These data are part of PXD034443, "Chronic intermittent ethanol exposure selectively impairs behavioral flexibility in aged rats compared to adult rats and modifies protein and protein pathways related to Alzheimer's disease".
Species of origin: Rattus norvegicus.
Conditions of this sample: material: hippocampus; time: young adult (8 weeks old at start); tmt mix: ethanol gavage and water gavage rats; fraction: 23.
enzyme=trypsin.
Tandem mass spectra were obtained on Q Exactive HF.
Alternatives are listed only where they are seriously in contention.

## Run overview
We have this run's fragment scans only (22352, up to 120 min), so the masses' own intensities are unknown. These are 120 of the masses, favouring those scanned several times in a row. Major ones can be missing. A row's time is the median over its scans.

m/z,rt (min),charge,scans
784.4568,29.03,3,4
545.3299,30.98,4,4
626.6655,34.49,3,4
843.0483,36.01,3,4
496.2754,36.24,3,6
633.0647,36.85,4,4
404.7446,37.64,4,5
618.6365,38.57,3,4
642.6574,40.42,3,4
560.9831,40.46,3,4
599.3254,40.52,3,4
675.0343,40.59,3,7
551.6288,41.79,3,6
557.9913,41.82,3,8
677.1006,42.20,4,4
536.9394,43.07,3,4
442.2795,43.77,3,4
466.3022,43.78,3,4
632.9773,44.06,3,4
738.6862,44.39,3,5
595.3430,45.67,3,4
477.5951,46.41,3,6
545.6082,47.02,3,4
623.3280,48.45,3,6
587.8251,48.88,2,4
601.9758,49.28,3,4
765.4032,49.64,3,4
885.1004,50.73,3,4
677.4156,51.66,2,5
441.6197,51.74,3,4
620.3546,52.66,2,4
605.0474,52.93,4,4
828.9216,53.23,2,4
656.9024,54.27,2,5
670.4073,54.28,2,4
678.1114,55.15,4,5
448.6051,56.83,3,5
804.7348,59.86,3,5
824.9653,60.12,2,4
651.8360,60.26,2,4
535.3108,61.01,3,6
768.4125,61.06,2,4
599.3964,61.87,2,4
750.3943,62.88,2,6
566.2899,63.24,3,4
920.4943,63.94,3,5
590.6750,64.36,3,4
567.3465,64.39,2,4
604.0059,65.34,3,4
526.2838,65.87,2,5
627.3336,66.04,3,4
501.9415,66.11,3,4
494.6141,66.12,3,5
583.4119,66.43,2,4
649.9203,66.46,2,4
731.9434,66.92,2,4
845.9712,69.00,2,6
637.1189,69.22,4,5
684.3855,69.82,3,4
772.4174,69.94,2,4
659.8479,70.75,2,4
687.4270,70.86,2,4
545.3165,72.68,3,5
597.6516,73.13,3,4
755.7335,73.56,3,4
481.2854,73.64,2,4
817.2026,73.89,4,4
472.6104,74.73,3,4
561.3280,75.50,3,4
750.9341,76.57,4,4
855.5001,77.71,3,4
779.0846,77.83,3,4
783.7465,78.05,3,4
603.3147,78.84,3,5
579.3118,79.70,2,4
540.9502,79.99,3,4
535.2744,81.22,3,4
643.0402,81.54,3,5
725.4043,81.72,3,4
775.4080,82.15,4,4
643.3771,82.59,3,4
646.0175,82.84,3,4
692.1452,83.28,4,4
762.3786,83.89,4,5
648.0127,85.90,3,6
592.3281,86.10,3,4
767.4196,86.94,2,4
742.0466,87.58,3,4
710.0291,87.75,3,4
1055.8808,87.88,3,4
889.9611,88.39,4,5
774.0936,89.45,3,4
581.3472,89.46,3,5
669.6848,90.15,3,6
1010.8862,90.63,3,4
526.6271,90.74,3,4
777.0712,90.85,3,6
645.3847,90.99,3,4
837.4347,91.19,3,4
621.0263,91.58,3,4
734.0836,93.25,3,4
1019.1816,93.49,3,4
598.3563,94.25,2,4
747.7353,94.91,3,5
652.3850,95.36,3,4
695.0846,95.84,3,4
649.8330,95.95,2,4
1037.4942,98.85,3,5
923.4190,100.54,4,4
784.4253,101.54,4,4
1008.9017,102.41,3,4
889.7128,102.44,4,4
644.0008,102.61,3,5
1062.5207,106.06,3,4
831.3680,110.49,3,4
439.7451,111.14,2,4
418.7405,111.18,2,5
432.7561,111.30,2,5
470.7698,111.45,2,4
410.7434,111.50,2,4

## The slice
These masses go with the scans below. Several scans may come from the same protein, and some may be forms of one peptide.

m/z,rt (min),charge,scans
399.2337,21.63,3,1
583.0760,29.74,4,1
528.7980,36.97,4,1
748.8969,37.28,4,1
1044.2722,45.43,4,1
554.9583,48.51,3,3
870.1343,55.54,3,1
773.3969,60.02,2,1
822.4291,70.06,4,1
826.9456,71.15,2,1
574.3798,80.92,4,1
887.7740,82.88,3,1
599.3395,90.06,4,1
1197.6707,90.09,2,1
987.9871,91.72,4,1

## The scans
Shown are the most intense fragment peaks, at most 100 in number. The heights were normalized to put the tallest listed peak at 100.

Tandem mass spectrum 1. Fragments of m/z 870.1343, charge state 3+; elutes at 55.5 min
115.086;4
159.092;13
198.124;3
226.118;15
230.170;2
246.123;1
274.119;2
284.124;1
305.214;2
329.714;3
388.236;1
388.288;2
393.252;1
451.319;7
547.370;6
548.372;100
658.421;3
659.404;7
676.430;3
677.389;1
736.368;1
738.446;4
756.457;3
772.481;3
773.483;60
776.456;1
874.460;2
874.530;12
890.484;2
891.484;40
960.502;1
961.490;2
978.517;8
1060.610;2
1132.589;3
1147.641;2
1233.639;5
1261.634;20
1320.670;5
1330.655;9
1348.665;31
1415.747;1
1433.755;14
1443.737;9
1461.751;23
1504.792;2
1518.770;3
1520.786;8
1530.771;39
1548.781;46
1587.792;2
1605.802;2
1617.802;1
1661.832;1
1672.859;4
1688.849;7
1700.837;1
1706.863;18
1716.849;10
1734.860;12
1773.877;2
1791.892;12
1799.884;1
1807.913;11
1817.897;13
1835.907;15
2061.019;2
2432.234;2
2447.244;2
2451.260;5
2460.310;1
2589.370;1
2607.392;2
Putative peptide: (+304.21)-RSEVDSPGESLSWTPQPK(+304.21)
How sure: near certain, 99%
Matched peaks: 451.319 -> y1, 548.372 -> y2, 676.430 -> y3, 773.483 -> y4, 874.530 -> y5, 1060.610 -> y6, 1147.641 -> y7, 677.389 -> b3, 776.456 -> b4, 891.484 -> b5, 978.517 -> b6, 1132.589 -> b8, 1261.634 -> b9, 1348.665 -> b10, 1461.751 -> b11, 1548.781 -> b12, 1734.860 -> b13, 1835.907 -> b14, 2061.019 -> b16, 658.421 -> y3-H2O, 659.404 -> y3-NH3, 756.457 -> y4-NH3, 874.460 -> b5-NH3, 960.502 -> b6-H2O, 961.490 -> b6-NH3, 1330.655 -> b10-H2O, 1443.737 -> b11-H2O, 1530.771 -> b12-H2O, 1716.849 -> b13-H2O, 1817.897 -> b14-H2O, 1233.639 -> a9, 1320.670 -> a10, 1433.755 -> a11, 1520.786 -> a12, 1706.863 -> a13, 1807.913 -> a14, 198.124 -> int(PQ-CO), 226.118 -> int(PQ), 246.123 -> int(SW-CO), 274.119 -> int(SW), 284.124 -> int(PGE), 159.092 -> imm(W), 305.214 -> intact tag

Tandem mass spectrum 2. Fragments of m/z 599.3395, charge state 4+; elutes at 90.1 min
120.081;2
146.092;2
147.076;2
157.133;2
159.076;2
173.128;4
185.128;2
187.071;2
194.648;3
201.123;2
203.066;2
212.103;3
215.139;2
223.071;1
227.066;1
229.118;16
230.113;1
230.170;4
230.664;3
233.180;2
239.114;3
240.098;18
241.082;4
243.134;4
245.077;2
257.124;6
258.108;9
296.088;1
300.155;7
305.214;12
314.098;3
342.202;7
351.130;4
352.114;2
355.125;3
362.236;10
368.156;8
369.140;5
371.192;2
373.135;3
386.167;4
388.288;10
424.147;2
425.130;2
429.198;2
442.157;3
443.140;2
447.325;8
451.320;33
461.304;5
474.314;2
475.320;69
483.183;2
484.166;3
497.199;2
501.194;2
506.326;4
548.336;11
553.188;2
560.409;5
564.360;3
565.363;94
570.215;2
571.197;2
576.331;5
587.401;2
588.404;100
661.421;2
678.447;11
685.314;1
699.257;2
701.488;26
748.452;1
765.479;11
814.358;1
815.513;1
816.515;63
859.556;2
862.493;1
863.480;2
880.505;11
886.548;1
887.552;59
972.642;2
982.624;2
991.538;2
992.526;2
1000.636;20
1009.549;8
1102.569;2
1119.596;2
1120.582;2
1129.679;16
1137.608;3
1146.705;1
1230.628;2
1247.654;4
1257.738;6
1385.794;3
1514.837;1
Putative peptide: (+304.21)-GIILDALEQQEDSINK(+304.21)
How sure: near certain, 99%
Matched peaks: 451.320 -> y1, 565.363 -> y2, 678.447 -> y3, 765.479 -> y4, 880.505 -> y5, 1009.549 -> y6, 1137.608 -> y7, 362.236 -> b1, 475.320 -> b2, 588.404 -> b3, 701.488 -> b4, 816.515 -> b5, 887.552 -> b6, 1000.636 -> b7, 1129.679 -> b8, 1257.738 -> b9, 1385.794 -> b10, 1514.837 -> b11, 548.336 -> y2-NH3, 661.421 -> y3-NH3, 748.452 -> y4-NH3, 862.493 -> y5-H2O, 863.480 -> y5-NH3, 991.538 -> y6-H2O, 992.526 -> y6-NH3, 1119.596 -> y7-H2O, 1120.582 -> y7-NH3, 1247.654 -> y8-H2O, 982.624 -> b7-H2O, 447.325 -> a2, 560.409 -> a3, 859.556 -> a6, 972.642 -> a7, 157.133 -> int(AL-CO), 159.076 -> int(DA-CO), 173.128 -> int(SI-CO), 185.128 -> int(AL), 187.071 -> int(DA), 201.123 -> int(SI), 203.066 -> int(DS), 215.139 -> int(LE-CO), 227.066 -> int(ED-H2O), 229.118 -> int(LD), 230.113 -> int(EQ-CO), 240.098 -> int(EQ-H2O), 243.134 -> int(LE), 245.077 -> int(ED), 257.124 -> int(QQ), 258.108 -> int(EQ), 300.155 -> int(LDA), 342.202 -> int(ILD), 355.125 -> int(QED-H2O), 368.156 -> int(EQQ-H2O), 371.192 -> int(LEQ), 373.135 -> int(QED), 386.167 -> int(EQQ), 429.198 -> int(DALE), 501.194 -> int(QQED), 305.214 -> intact tag

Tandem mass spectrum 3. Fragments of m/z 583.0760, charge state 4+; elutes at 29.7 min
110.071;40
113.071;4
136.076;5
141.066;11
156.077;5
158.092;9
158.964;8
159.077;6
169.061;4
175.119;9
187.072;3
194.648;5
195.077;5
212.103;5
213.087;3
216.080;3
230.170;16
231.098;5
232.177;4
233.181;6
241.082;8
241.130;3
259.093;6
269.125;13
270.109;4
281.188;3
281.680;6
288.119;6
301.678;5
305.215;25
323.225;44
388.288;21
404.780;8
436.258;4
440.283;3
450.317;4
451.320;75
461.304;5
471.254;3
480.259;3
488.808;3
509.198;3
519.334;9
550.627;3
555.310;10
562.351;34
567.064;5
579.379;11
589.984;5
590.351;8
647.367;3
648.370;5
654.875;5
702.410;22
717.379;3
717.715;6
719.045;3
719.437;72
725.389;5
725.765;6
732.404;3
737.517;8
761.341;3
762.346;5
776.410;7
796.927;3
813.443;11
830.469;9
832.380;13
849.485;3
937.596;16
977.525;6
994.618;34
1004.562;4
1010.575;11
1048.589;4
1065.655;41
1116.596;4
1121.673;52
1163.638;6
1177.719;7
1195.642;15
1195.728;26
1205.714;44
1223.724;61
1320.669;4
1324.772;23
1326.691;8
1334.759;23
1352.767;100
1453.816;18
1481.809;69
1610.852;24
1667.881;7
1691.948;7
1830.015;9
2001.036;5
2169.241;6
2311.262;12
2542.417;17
Putative peptide: (+304.21)-K(+304.21)AEGAGTEEEGT(-18.01)QK(+304.21)
How sure: very likely, 90%
Matched peaks: 451.320 -> y1, 579.379 -> y2, 719.437 -> y4, 977.525 -> y6, 737.517 -> b1, 404.780 -> b2++, 937.596 -> b3, 994.618 -> b4, 1065.655 -> b5, 1223.724 -> b7, 1352.767 -> b8, 1481.809 -> b9, 1610.852 -> b10, 1667.881 -> b11, 562.351 -> y2-NH3, 281.680 -> y2-NH3++, 702.410 -> y4-NH3, 830.469 -> y5-H2O, 480.259 -> y6-H2O++, 488.808 -> b4-H2O++, 1205.714 -> b7-H2O, 1334.759 -> b8-H2O, 732.404 -> b9-H2O++, 796.927 -> b10-H2O++, 1195.728 -> a7, 1324.772 -> a8, 1453.816 -> a9, 113.071 -> int(GT(-18.01)-CO), 141.066 -> int(GT(-18.01)), 159.077 -> int(GT), 169.061 -> int(EG-H2O), 187.072 -> int(EG), 212.103 -> int(T(-18.01)Q), 213.087 -> int(TE-H2O), 231.098 -> int(TE), 241.082 -> int(EE-H2O), 259.093 -> int(EE), 269.125 -> int(GT(-18.01)Q), 270.109 -> int(EGT(-18.01)), 288.119 -> int(GTE), 305.215 -> intact tag

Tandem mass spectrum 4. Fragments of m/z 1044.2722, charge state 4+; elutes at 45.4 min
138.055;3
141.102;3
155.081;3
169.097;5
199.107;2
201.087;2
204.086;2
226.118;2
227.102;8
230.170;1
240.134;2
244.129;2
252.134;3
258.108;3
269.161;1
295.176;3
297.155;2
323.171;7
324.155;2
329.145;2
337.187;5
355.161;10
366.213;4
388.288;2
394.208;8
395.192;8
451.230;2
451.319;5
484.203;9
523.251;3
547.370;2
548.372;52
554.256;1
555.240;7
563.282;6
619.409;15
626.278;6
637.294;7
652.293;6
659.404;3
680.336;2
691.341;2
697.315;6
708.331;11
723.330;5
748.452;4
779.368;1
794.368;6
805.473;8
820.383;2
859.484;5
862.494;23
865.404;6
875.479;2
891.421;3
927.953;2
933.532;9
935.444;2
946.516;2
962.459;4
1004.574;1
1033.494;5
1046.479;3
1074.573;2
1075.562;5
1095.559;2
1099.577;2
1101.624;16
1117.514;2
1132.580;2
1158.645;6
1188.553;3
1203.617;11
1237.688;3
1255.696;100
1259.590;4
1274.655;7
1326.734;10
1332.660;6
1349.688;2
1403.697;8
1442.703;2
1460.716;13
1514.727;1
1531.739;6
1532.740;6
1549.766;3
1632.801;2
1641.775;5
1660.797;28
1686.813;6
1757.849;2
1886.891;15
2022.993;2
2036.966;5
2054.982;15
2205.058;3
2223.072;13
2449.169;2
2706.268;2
Putative peptide: AEPEK(+304.21)SEGAAEEQPEPAPAPEQEAAAPGPAAGGEAPK(+304.21)
How sure: near certain, 99%
Matched peaks: 451.319 -> y1, 548.372 -> y2, 619.409 -> y3, 748.452 -> y4, 805.473 -> y5, 862.494 -> y6, 933.532 -> y7, 1004.574 -> y8, 1101.624 -> y9, 1158.645 -> y10, 1255.696 -> y11, 1326.734 -> y12, 201.087 -> b2, 859.484 -> b5, 946.516 -> b6, 1075.562 -> b7, 1132.580 -> b8, 1203.617 -> b9, 1274.655 -> b10, 1403.697 -> b11, 1532.740 -> b12, 1660.797 -> b13, 1757.849 -> b14, 1886.891 -> b15, 2054.982 -> b17, 2223.072 -> b19, 2449.169 -> b21, 2706.268 -> b23, 366.213 -> y4-NH3++, 1237.688 -> y11-H2O, 1514.727 -> b12-H2O, 935.444 -> b15-NH3++, 2036.966 -> b17-H2O, 2205.058 -> b19-H2O, 1632.801 -> a13, 141.102 -> int(PA-CO), 155.081 -> int(PG), 169.097 -> int(PA), 199.107 -> int(EP-CO), 226.118 -> int(QP), 227.102 -> int(EP), 240.134 -> int(APA), 252.134 -> int(PGP), 258.108 -> int(EQ), 297.155 -> int(AAPG), 323.171 -> int(APGP), 324.155 -> int(PEP), 329.145 -> int(QEA), 337.187 -> int(PAPA), 355.161 -> int(EQP), 394.208 -> int(PGPAA), 395.192 -> int(PEPA), 451.230 -> int(PGPAAG), 484.203 -> int(EEQP), 523.251 -> int(PAPEQ), 555.240 -> int(PEQEA), 563.282 -> int(PEPAPA), 626.278 -> int(PEQEAA), 652.293 -> int(PAPEQE), 659.404 -> int(PEK(+304.21)), 875.479 -> int(PEK(+304.21)SE)

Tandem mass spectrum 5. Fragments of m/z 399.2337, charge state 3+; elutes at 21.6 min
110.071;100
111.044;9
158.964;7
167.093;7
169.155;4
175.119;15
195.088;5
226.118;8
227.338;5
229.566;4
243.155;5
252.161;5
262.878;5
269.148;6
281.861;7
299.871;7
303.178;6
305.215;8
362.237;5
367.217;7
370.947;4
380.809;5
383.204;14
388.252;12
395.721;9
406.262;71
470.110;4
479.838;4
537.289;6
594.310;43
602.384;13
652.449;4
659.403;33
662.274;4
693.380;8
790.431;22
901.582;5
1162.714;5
Putative peptide: (+304.21)-TPVGHPQR
How sure: near certain, 99%
Matched peaks: 175.119 -> y1, 303.178 -> y2, 537.289 -> y4, 269.148 -> y4++, 594.310 -> y5, 693.380 -> y6, 790.431 -> y7, 395.721 -> y7++, 406.262 -> b1, 602.384 -> b3, 659.403 -> b4, 383.204 -> y3-NH3, 167.093 -> int(GH-CO), 195.088 -> int(GH), 226.118 -> int(PQ), 110.071 -> imm(H), 305.215 -> intact tag

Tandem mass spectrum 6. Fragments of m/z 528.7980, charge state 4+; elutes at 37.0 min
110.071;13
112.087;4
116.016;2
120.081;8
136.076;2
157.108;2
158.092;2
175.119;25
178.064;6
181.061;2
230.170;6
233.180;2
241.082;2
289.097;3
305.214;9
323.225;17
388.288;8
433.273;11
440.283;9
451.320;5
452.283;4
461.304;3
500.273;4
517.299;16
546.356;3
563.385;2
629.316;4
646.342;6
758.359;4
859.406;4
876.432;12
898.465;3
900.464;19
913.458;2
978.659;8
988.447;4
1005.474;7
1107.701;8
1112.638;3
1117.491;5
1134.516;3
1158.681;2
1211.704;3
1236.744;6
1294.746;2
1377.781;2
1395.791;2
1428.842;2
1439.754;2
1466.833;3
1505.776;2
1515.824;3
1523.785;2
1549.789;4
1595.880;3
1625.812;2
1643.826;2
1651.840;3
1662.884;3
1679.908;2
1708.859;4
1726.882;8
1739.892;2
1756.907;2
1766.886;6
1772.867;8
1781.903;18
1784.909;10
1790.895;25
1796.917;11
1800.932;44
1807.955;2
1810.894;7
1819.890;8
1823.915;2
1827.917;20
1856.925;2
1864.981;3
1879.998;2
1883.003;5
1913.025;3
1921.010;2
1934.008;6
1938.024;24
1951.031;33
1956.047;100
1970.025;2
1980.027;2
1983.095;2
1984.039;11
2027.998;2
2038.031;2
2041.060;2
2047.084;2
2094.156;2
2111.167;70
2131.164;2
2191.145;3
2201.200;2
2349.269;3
Putative peptide: (+304.21)-QIK(+304.21)EETEEWRR
How sure: near certain, 99%
Matched peaks: 175.119 -> y1, 517.299 -> y3, 646.342 -> y4, 876.432 -> y6, 1005.474 -> y7, 1134.516 -> y8, 1679.908 -> y10, 433.273 -> b1, 546.356 -> b2, 978.659 -> b3, 1107.701 -> b4, 1236.744 -> b5, 1466.833 -> b7, 1595.880 -> b8, 157.108 -> y1-H2O, 158.092 -> y1-NH3, 500.273 -> y3-NH3, 629.316 -> y4-NH3, 758.359 -> y5-NH3, 859.406 -> y6-NH3, 988.447 -> y7-NH3, 1117.491 -> y8-NH3, 1549.789 -> y9-NH3, 1662.884 -> y10-NH3, 112.087 -> imm(R-NH3), 305.214 -> intact tag

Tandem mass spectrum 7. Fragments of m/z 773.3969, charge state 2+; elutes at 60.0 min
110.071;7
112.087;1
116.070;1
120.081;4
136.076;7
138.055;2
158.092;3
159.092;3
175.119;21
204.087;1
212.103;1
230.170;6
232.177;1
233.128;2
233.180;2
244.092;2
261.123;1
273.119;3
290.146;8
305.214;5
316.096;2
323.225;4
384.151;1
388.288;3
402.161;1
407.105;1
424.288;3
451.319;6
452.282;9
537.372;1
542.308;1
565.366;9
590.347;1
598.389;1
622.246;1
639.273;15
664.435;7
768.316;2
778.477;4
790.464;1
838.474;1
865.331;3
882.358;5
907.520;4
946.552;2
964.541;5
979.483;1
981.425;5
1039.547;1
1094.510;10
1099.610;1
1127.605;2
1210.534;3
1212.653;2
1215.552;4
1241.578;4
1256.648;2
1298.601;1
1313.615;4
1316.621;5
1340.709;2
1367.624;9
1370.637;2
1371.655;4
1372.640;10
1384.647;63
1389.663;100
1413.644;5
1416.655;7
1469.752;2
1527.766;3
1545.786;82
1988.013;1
Putative peptide: (+304.21)-FLVNEGYEDR
How sure: near certain, 99%
Matched peaks: 175.119 -> y1, 290.146 -> y2, 639.273 -> y5, 768.316 -> y6, 882.358 -> y7, 981.425 -> y8, 1094.510 -> y9, 452.282 -> b1, 565.366 -> b2, 664.435 -> b3, 778.477 -> b4, 907.520 -> b5, 964.541 -> b6, 1127.605 -> b7, 1256.648 -> b8, 158.092 -> y1-NH3, 273.119 -> y2-NH3, 402.161 -> y3-NH3, 622.246 -> y5-NH3, 865.331 -> y7-NH3, 424.288 -> a1, 537.372 -> a2, 1099.610 -> a7, 1545.786 -> prec, 112.087 -> imm(R-NH3), 120.081 -> imm(F), 136.076 -> imm(Y), 305.214 -> intact tag

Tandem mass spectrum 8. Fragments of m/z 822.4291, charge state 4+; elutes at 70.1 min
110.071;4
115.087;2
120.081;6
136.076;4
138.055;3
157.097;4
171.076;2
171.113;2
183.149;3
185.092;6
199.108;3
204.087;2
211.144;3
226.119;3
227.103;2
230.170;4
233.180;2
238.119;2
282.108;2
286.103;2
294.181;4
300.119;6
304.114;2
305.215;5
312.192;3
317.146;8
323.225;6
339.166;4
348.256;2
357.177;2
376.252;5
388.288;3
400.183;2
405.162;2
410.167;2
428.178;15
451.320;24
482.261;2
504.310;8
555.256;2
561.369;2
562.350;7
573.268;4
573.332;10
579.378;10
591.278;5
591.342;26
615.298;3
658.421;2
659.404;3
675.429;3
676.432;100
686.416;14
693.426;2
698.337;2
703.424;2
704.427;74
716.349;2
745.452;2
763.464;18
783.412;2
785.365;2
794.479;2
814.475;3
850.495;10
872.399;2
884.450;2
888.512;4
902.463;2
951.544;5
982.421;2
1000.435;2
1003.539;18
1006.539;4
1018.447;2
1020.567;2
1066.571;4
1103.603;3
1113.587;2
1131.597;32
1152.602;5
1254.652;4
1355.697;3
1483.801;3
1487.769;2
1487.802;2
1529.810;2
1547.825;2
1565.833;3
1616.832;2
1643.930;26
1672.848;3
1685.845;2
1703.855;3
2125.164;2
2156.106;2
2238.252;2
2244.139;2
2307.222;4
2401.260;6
Putative peptide: (+304.21)-AQSLPSDQPTGTFSPLTTSDTSSPQK(+304.21)
How sure: near certain, 99%
Matched peaks: 451.320 -> y1, 579.378 -> y2, 676.432 -> y3, 763.464 -> y4, 850.495 -> y5, 951.544 -> y6, 1066.571 -> y7, 1254.652 -> y9, 1355.697 -> y10, 1565.833 -> y12, 2156.106 -> y18, 376.252 -> b1, 504.310 -> b2, 591.342 -> b3, 704.427 -> b4, 888.512 -> b6, 1003.539 -> b7, 1131.597 -> b8, 1487.769 -> b12, 561.369 -> y2-H2O, 562.350 -> y2-NH3, 658.421 -> y3-H2O, 659.404 -> y3-NH3, 745.452 -> y4-H2O, 1547.825 -> y12-H2O, 573.332 -> b3-H2O, 686.416 -> b4-H2O, 1113.587 -> b8-H2O, 1616.832 -> b13-H2O, 1703.855 -> b14-H2O, 348.256 -> a1, 1103.603 -> a8, 157.097 -> int(PS-CO), 171.113 -> int(PT-CO), 183.149 -> int(LP-CO), 185.092 -> int(PS), 199.108 -> int(PT), 211.144 -> int(LP), 226.119 -> int(QP), 282.108 -> int(PSD-H2O), 286.103 -> int(TSD-H2O), 294.181 -> int(PLT-H2O), 300.119 -> int(PSD), 304.114 -> int(TSD), 312.192 -> int(PLT), 357.177 -> int(PTGT), 400.183 -> int(SSPQ), 405.162 -> int(TTSD), 428.178 -> int(PSDQ), 591.278 -> int(PTGTFS), 615.298 -> int(PLTTSD), 120.081 -> imm(F), 305.215 -> intact tag

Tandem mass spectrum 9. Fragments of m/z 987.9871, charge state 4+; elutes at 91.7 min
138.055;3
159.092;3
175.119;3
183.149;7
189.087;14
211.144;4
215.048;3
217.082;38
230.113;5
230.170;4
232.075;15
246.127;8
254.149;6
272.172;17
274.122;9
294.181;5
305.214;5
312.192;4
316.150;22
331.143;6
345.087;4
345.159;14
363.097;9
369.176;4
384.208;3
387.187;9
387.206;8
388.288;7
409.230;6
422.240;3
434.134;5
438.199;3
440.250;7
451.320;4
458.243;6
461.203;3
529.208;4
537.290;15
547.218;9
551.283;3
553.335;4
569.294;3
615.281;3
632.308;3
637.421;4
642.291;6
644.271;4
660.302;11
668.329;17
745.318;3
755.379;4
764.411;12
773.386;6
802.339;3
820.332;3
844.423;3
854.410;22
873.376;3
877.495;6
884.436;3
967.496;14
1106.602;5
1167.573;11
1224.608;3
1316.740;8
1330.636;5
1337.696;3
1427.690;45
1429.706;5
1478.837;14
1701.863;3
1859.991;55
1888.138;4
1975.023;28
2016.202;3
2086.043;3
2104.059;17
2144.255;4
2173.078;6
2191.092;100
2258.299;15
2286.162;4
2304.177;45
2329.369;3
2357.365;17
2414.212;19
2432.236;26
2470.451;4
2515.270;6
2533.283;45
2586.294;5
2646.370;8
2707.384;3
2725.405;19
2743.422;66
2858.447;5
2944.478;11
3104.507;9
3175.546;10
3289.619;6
Putative peptide: SEVAC(+57.02)LLAC(+57.02)SDPLTQISEDK(+304.21)PYAELWMGAHPR
How sure: near certain, 99%
Matched peaks: 175.119 -> y1, 272.172 -> y2, 409.230 -> y3, 537.290 -> y5, 668.329 -> y6, 854.410 -> y7, 967.496 -> y8, 1167.573 -> y10, 1330.636 -> y11, 1427.690 -> y12, 1859.991 -> y13, 1975.023 -> y14, 2104.059 -> y15, 2191.092 -> y16, 2304.177 -> y17, 2432.236 -> y18, 2533.283 -> y19, 2646.370 -> y20, 2743.422 -> y21, 2858.447 -> y22, 3289.619 -> y26, 1701.863 -> y27++, 217.082 -> b2, 316.150 -> b3, 387.187 -> b4, 547.218 -> b5, 660.302 -> b6, 773.386 -> b7, 844.423 -> b8, 2086.043 -> y15-H2O, 2173.078 -> y16-H2O, 2286.162 -> y17-H2O, 2414.212 -> y18-H2O, 2515.270 -> y19-H2O, 2725.405 -> y21-H2O, 369.176 -> b4-H2O, 529.208 -> b5-H2O, 642.291 -> b6-H2O, 755.379 -> b7-H2O, 189.087 -> a2, 632.308 -> a6, 183.149 -> int(PL-CO), 211.144 -> int(PL), 230.113 -> int(TQ), 232.075 -> int(AC(+57.02)), 246.127 -> int(C(+57.02)L-CO), 274.122 -> int(C(+57.02)L), 294.181 -> int(PLT-H2O), 312.192 -> int(PLT), 331.143 -> int(VAC(+57.02)), 345.087 -> int(C(+57.02)SD-H2O), 345.159 -> int(AC(+57.02)L), 363.097 -> int(C(+57.02)SD), 387.206 -> int(C(+57.02)LL), 434.134 -> int(AC(+57.02)SD), 440.250 -> int(PLTQ), 458.243 -> int(AC(+57.02)LL), 461.203 -> int(PYAE), 553.335 -> int(PLTQI), 764.411 -> int(SEDK(+304.21)), 159.092 -> imm(W), 305.214 -> intact tag

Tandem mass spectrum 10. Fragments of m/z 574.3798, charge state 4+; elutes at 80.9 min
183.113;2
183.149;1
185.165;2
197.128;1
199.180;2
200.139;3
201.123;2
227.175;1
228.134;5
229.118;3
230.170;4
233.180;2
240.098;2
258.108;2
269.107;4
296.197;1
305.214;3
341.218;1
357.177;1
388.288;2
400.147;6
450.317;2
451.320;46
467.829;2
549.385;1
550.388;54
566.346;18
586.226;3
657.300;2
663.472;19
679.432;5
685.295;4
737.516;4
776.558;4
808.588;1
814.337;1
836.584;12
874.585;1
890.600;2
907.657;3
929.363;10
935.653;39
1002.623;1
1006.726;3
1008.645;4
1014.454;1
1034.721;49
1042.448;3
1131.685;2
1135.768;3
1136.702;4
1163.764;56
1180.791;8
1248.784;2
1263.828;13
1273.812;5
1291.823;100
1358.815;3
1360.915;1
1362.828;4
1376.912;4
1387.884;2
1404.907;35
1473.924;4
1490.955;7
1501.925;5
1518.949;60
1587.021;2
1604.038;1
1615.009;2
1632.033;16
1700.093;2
Putative peptide: (+304.21)-K(+304.21)VVVEQLNLLVK(+304.21)
How sure: near certain, 99%
Matched peaks: 451.320 -> y1, 550.388 -> y2, 663.472 -> y3, 776.558 -> y4, 890.600 -> y5, 737.516 -> b1, 836.584 -> b2, 935.653 -> b3, 1034.721 -> b4, 1163.764 -> b5, 1291.823 -> b6, 1404.907 -> b7, 1518.949 -> b8, 1632.033 -> b9, 1273.812 -> b6-H2O, 1387.884 -> b7-NH3, 1501.925 -> b8-NH3, 1615.009 -> b9-NH3, 808.588 -> a2, 907.657 -> a3, 1006.726 -> a4, 1135.768 -> a5, 1263.828 -> a6, 1376.912 -> a7, 1490.955 -> a8, 1604.038 -> a9, 199.180 -> int(LL-CO), 200.139 -> int(LN-CO), 201.123 -> int(VE-CO), 227.175 -> int(LL), 228.134 -> int(LN), 229.118 -> int(VE), 240.098 -> int(EQ-H2O), 258.108 -> int(EQ), 341.218 -> int(LNL), 357.177 -> int(VEQ), 305.214 -> intact tag

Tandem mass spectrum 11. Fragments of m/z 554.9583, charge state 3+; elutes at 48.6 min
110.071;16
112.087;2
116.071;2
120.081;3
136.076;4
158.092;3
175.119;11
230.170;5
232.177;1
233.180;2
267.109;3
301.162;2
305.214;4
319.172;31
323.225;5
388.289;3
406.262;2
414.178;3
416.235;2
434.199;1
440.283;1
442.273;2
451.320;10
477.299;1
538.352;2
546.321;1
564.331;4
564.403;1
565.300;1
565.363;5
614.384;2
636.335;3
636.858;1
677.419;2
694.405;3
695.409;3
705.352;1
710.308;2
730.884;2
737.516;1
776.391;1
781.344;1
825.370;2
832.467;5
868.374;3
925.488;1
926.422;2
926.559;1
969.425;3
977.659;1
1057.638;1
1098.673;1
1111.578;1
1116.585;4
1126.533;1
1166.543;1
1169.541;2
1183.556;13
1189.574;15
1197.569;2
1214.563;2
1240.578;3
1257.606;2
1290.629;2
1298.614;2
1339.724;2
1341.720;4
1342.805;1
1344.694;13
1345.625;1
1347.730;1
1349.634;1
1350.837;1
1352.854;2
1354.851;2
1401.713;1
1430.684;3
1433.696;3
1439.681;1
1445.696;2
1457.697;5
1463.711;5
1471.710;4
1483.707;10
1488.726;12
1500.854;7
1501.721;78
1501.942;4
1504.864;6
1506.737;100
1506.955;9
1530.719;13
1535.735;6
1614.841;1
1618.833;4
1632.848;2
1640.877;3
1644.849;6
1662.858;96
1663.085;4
Putative peptide: no reliable match

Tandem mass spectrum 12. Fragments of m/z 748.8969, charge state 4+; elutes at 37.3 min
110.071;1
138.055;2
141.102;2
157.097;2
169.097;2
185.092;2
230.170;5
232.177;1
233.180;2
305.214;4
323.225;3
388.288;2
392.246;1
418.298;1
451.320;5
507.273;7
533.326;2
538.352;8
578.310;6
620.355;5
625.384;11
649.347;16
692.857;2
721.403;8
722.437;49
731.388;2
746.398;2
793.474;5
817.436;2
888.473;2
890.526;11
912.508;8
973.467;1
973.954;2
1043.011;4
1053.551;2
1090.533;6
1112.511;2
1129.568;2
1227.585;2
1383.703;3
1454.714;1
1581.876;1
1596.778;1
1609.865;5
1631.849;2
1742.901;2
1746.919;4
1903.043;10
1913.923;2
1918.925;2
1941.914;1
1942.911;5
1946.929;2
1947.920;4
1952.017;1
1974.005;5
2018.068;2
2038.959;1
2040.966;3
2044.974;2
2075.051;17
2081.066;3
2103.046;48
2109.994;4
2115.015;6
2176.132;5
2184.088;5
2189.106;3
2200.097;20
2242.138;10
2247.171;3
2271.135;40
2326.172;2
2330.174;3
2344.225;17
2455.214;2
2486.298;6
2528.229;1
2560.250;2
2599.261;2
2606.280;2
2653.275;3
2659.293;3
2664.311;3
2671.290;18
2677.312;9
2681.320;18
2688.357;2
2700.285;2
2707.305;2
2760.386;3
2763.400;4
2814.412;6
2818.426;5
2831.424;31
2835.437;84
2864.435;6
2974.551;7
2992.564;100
Putative peptide: (+304.21)-SDAAPAASDSK(+304.21)PSSAEPAPSSK(+304.21), carrying a sodium ion in place of a proton (+21.982 Da) at an undetermined site
How sure: very likely, 90%
Matched peaks: 451.320 -> y1, 538.352 -> y2, 625.384 -> y3, 722.437 -> y4, 793.474 -> y5, 890.526 -> y6, 1383.703 -> y11, 1903.043 -> y13, 2018.068 -> y14, 2176.132 -> y16, 2247.171 -> y17, 2344.225 -> y18, 2486.298 -> y20, 392.246 -> b1, 507.273 -> b2, 578.310 -> b3, 649.347 -> b4, 746.398 -> b5, 817.436 -> b6, 888.473 -> b7, 1090.533 -> b9, 1609.865 -> b11, 1952.017 -> b15, 2103.046 -> b16, 2200.097 -> b17, 2271.135 -> b18, 2455.214 -> b20, 1581.876 -> a11, 2075.051 -> a16, 2992.564 -> prec, 305.214 -> intact tag

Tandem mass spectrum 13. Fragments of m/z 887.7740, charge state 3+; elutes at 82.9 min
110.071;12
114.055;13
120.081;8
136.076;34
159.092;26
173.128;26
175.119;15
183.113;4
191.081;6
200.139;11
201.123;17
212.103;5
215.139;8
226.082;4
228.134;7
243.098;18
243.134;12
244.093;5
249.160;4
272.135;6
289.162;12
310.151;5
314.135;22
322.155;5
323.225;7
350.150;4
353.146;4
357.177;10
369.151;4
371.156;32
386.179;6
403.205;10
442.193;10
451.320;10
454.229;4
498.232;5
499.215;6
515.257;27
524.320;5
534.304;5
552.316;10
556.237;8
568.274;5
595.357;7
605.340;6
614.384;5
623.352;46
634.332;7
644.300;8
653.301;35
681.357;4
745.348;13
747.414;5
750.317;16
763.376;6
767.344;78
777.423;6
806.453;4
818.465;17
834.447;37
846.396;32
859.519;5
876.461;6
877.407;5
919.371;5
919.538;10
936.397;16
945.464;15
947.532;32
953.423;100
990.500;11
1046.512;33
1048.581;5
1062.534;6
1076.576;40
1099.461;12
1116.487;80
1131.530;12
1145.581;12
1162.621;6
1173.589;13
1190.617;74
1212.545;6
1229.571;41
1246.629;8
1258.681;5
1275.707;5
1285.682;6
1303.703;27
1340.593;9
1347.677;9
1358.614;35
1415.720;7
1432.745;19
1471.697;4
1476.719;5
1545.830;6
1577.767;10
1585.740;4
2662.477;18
Putative peptide: SLITHAPNLENIELYWNSYNNR
How sure: near certain, 99%
Matched peaks: 175.119 -> y1, 289.162 -> y2, 403.205 -> y3, 653.301 -> y5, 767.344 -> y6, 953.423 -> y7, 1116.487 -> y8, 1229.571 -> y9, 1358.614 -> y10, 1471.697 -> y11, 1585.740 -> y12, 201.123 -> b2, 552.316 -> b5, 623.352 -> b6, 834.447 -> b8, 947.532 -> b9, 1076.576 -> b10, 1190.617 -> b11, 1303.703 -> b12, 1432.745 -> b13, 1545.830 -> b14, 272.135 -> y2-NH3, 386.179 -> y3-NH3, 750.317 -> y6-NH3, 936.397 -> y7-NH3, 1099.461 -> y8-NH3, 1212.545 -> y9-NH3, 1340.593 -> y10-H2O, 183.113 -> b2-H2O, 534.304 -> b5-H2O, 605.340 -> b6-H2O, 1173.589 -> b11-NH3, 1285.682 -> b12-H2O, 1415.720 -> b13-NH3, 173.128 -> a2, 524.320 -> a5, 595.357 -> a6, 806.453 -> a8, 919.538 -> a9, 1048.581 -> a10, 1162.621 -> a11, 1275.707 -> a12, 200.139 -> int(NL-CO), 212.103 -> int(PN), 215.139 -> int(IT), 226.082 -> int(EN-H2O), 228.134 -> int(NL), 243.134 -> int(LE), 244.093 -> int(EN), 310.151 -> int(THA), 322.155 -> int(YW-CO), 350.150 -> int(YW), 357.177 -> int(NLE), 454.229 -> int(PNLE), 568.274 -> int(PNLEN), 681.357 -> int(PNLENI), 110.071 -> imm(H), 136.076 -> imm(Y), 159.092 -> imm(W)

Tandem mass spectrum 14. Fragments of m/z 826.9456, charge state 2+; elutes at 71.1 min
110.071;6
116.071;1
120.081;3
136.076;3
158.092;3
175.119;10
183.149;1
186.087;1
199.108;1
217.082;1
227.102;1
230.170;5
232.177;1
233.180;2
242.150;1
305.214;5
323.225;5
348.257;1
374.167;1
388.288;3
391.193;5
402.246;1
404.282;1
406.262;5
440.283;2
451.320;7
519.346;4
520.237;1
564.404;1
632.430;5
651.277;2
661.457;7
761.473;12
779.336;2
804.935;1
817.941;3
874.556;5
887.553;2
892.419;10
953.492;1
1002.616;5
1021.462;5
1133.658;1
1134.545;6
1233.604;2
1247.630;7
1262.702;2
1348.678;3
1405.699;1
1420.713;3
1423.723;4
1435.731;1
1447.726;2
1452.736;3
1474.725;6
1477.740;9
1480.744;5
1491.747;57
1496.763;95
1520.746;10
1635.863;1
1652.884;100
Putative peptide: (+304.21)-TLLELQMESER
How sure: near certain, 99%
Matched peaks: 175.119 -> y1, 391.193 -> y3, 520.237 -> y4, 651.277 -> y5, 779.336 -> y6, 892.419 -> y7, 1021.462 -> y8, 1134.545 -> y9, 1247.630 -> y10, 406.262 -> b1, 519.346 -> b2, 632.430 -> b3, 761.473 -> b4, 874.556 -> b5, 1002.616 -> b6, 1133.658 -> b7, 1262.702 -> b8, 158.092 -> y1-NH3, 374.167 -> y3-NH3, 817.941 -> prec-H2O++, 1652.884 -> prec, 305.214 -> intact tag

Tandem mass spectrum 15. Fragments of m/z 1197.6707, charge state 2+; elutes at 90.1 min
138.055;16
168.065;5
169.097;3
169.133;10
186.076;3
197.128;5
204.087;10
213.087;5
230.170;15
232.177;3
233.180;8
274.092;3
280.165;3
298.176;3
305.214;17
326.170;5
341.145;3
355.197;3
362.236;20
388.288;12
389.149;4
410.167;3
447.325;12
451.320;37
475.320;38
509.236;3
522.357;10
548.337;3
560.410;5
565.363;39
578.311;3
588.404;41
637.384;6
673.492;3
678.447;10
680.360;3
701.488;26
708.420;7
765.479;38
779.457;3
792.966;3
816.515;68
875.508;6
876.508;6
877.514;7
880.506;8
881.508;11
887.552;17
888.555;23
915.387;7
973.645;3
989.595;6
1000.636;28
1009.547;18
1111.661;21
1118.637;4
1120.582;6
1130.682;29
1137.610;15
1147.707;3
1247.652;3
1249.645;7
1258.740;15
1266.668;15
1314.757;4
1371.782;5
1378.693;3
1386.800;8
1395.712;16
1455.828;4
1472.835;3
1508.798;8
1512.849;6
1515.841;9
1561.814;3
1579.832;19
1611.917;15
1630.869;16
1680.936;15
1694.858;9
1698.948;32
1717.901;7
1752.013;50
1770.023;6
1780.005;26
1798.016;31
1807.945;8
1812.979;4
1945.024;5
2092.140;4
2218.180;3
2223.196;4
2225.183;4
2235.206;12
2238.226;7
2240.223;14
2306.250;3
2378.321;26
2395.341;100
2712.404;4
Same neutral mass as scan 2, at another charge and at about the same time. Recurring here: scan 2's b7, y1, y2, y3, y4, y5, y6 and y7.
Putative peptide: (+304.21)-GIILDALEQQEDSINK(+304.21)
How sure: near certain, 99%
Matched peaks: 451.320 -> y1, 565.363 -> y2, 678.447 -> y3, 765.479 -> y4, 880.506 -> y5, 1009.547 -> y6, 1137.610 -> y7, 362.236 -> b1, 475.320 -> b2, 588.404 -> b3, 701.488 -> b4, 816.515 -> b5, 887.552 -> b6, 1000.636 -> b7, 548.337 -> y2-NH3, 1120.582 -> y7-NH3, 1247.652 -> y8-H2O, 1561.814 -> y11-NH3, 1111.661 -> b8-H2O, 447.325 -> a2, 560.410 -> a3, 673.492 -> a4, 305.214 -> intact tag

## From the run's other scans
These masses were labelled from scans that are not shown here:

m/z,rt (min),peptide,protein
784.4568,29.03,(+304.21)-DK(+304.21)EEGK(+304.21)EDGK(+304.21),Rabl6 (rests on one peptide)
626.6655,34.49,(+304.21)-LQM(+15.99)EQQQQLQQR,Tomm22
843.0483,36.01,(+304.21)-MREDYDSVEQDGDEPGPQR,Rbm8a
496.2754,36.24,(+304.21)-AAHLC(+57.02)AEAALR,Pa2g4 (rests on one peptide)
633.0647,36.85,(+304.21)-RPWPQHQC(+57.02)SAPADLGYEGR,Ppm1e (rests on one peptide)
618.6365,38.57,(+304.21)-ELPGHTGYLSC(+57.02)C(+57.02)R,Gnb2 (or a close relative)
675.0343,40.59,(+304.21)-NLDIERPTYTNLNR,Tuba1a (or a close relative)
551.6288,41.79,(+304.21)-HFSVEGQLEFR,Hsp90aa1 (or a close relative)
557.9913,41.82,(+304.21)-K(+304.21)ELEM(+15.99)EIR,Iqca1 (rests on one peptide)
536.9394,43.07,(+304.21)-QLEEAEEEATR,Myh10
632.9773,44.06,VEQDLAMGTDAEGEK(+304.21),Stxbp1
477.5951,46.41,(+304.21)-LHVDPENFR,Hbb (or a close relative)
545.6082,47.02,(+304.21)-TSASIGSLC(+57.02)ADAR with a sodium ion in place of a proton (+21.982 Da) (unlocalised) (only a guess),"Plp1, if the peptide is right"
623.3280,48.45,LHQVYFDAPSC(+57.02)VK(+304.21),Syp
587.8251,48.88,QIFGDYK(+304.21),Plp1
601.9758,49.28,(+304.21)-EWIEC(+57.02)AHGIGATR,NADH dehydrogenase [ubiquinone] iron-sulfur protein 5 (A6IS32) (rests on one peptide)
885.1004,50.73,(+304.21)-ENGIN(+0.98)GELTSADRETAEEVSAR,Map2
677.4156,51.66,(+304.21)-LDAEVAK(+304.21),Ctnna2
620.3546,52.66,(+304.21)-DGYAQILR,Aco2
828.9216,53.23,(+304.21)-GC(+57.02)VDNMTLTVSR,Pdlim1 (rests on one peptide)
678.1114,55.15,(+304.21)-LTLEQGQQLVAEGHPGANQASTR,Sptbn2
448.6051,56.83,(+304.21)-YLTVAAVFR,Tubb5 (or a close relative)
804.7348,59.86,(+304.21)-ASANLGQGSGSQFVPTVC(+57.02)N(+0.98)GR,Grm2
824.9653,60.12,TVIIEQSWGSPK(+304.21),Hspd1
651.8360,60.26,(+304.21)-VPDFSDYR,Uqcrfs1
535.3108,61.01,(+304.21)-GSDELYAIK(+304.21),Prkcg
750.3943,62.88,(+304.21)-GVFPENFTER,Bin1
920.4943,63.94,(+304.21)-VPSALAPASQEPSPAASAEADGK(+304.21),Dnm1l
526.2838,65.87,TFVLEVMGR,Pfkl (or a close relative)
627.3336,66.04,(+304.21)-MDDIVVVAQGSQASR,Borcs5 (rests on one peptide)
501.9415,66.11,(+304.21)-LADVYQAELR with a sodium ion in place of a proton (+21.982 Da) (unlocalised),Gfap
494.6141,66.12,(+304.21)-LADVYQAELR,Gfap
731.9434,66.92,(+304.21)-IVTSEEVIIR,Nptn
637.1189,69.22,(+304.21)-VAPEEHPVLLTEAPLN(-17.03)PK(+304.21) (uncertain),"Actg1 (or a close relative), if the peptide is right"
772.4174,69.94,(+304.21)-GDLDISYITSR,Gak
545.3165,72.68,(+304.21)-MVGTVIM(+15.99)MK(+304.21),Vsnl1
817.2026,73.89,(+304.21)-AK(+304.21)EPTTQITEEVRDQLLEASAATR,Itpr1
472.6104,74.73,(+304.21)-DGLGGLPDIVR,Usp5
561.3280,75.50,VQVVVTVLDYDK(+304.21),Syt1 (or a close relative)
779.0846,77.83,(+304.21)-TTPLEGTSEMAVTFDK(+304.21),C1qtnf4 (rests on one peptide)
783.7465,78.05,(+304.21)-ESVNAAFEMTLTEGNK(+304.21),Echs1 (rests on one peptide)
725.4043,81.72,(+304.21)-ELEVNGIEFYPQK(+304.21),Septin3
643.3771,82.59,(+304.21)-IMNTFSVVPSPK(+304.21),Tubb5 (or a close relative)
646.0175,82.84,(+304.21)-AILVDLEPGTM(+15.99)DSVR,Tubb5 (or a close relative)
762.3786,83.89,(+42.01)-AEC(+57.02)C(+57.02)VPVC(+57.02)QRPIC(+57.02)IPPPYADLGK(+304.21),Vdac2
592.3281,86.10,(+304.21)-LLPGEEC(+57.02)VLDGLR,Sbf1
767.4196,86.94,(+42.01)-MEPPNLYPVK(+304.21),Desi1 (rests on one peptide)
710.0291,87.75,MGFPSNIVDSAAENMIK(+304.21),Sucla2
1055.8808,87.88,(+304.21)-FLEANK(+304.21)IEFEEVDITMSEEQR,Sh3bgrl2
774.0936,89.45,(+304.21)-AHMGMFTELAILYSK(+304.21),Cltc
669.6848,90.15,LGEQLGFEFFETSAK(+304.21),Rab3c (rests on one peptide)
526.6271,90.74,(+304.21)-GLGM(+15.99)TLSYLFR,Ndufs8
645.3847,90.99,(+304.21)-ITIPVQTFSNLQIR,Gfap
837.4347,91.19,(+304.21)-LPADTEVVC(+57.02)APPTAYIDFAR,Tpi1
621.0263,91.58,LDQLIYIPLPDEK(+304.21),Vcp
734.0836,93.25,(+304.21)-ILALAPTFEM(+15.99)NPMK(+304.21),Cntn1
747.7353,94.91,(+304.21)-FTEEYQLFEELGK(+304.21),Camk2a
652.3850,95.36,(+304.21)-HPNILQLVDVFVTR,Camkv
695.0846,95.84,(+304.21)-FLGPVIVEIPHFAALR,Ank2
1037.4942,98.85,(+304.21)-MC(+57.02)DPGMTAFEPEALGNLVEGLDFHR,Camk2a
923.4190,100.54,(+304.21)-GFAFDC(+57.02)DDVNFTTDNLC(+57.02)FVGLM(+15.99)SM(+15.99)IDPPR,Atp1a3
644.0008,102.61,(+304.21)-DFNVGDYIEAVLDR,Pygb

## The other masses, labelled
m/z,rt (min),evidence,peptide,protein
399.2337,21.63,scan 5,(+304.21)-TPVGHPQR,KIAA1671 homolog (A0A0G2JZ88)
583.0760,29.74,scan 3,(+304.21)-K(+304.21)AEGAGTEEEGT(-18.01)QK(+304.21),Basp1
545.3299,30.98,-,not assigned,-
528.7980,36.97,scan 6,(+304.21)-QIK(+304.21)EETEEWRR,Specc1
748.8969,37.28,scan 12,(+304.21)-SDAAPAASDSK(+304.21)PSSAEPAPSSK(+304.21) with a sodium ion in place of a proton (+21.982 Da); the site is not settled,a variant or close relative of Basp1
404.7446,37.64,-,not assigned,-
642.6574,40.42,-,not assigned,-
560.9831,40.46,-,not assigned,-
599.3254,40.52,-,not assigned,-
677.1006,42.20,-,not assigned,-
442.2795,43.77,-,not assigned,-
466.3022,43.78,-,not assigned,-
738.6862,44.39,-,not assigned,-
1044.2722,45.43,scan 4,AEPEK(+304.21)SEGAAEEQPEPAPAPEQEAAAPGPAAGGEAPK(+304.21),Basp1
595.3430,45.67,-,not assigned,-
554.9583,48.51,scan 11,not assigned,-
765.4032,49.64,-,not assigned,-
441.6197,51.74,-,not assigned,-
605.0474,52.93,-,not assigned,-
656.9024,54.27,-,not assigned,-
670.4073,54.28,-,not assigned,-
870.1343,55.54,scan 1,(+304.21)-RSEVDSPGESLSWTPQPK(+304.21),KIAA1671 homolog (A0A0G2JZ88)
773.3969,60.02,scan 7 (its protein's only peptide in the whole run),(+304.21)-FLVNEGYEDR,Pter (rests on one peptide)
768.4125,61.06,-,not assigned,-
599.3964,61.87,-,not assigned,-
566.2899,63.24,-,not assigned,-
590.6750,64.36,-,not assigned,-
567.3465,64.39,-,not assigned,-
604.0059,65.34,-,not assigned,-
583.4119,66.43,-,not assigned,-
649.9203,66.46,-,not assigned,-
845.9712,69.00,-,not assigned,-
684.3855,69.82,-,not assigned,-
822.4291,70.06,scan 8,(+304.21)-AQSLPSDQPTGTFSPLTTSDTSSPQK(+304.21),Pak6
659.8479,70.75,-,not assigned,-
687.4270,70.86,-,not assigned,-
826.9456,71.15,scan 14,(+304.21)-TLLELQMESER,Gigyf1
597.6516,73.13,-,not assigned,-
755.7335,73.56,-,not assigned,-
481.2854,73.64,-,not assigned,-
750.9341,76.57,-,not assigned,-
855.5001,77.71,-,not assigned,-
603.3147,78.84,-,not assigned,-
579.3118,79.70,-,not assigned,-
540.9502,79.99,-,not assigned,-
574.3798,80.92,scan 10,(+304.21)-K(+304.21)VVVEQLNLLVK(+304.21),Mpi
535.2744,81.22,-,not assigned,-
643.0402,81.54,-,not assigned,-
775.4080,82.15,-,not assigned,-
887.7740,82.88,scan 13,SLITHAPNLENIELYWNSYNNR,Ndrg2
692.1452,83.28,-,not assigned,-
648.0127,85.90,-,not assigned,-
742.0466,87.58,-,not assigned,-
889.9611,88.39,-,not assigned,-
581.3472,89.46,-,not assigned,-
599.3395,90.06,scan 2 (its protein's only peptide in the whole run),(+304.21)-GIILDALEQQEDSINK(+304.21),Arl6ip5 (rests on one peptide)
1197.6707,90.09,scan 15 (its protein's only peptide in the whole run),(+304.21)-GIILDALEQQEDSINK(+304.21),Arl6ip5 (rests on one peptide)
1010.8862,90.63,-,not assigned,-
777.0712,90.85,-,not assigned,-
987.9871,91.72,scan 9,SEVAC(+57.02)LLAC(+57.02)SDPLTQISEDK(+304.21)PYAELWMGAHPR,Mpi
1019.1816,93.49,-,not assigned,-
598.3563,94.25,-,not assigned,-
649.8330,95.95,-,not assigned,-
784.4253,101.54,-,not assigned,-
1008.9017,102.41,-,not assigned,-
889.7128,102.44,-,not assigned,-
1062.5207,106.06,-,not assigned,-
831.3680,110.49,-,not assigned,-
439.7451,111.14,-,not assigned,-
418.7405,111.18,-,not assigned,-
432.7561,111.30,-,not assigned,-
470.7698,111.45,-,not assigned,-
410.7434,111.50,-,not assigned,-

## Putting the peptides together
- Scans 1 and 5: 2 peptides of KIAA1671 homolog (Kiaa1671, A0A0G2JZ88). These scans cover residues 1677-1684 and 1703-1720 of its 1770 residues.
- Scans 3, 4 and 12: 3 peptides of Brain acid soluble protein 1 (Basp1, Q05175) or of its close relatives.
- Scans 9 and 10: 2 peptides of Mannose-6-phosphate isomerase (Mpi, Q68FX1). These scans cover residues 25-56 and 207-218 of its 423 residues.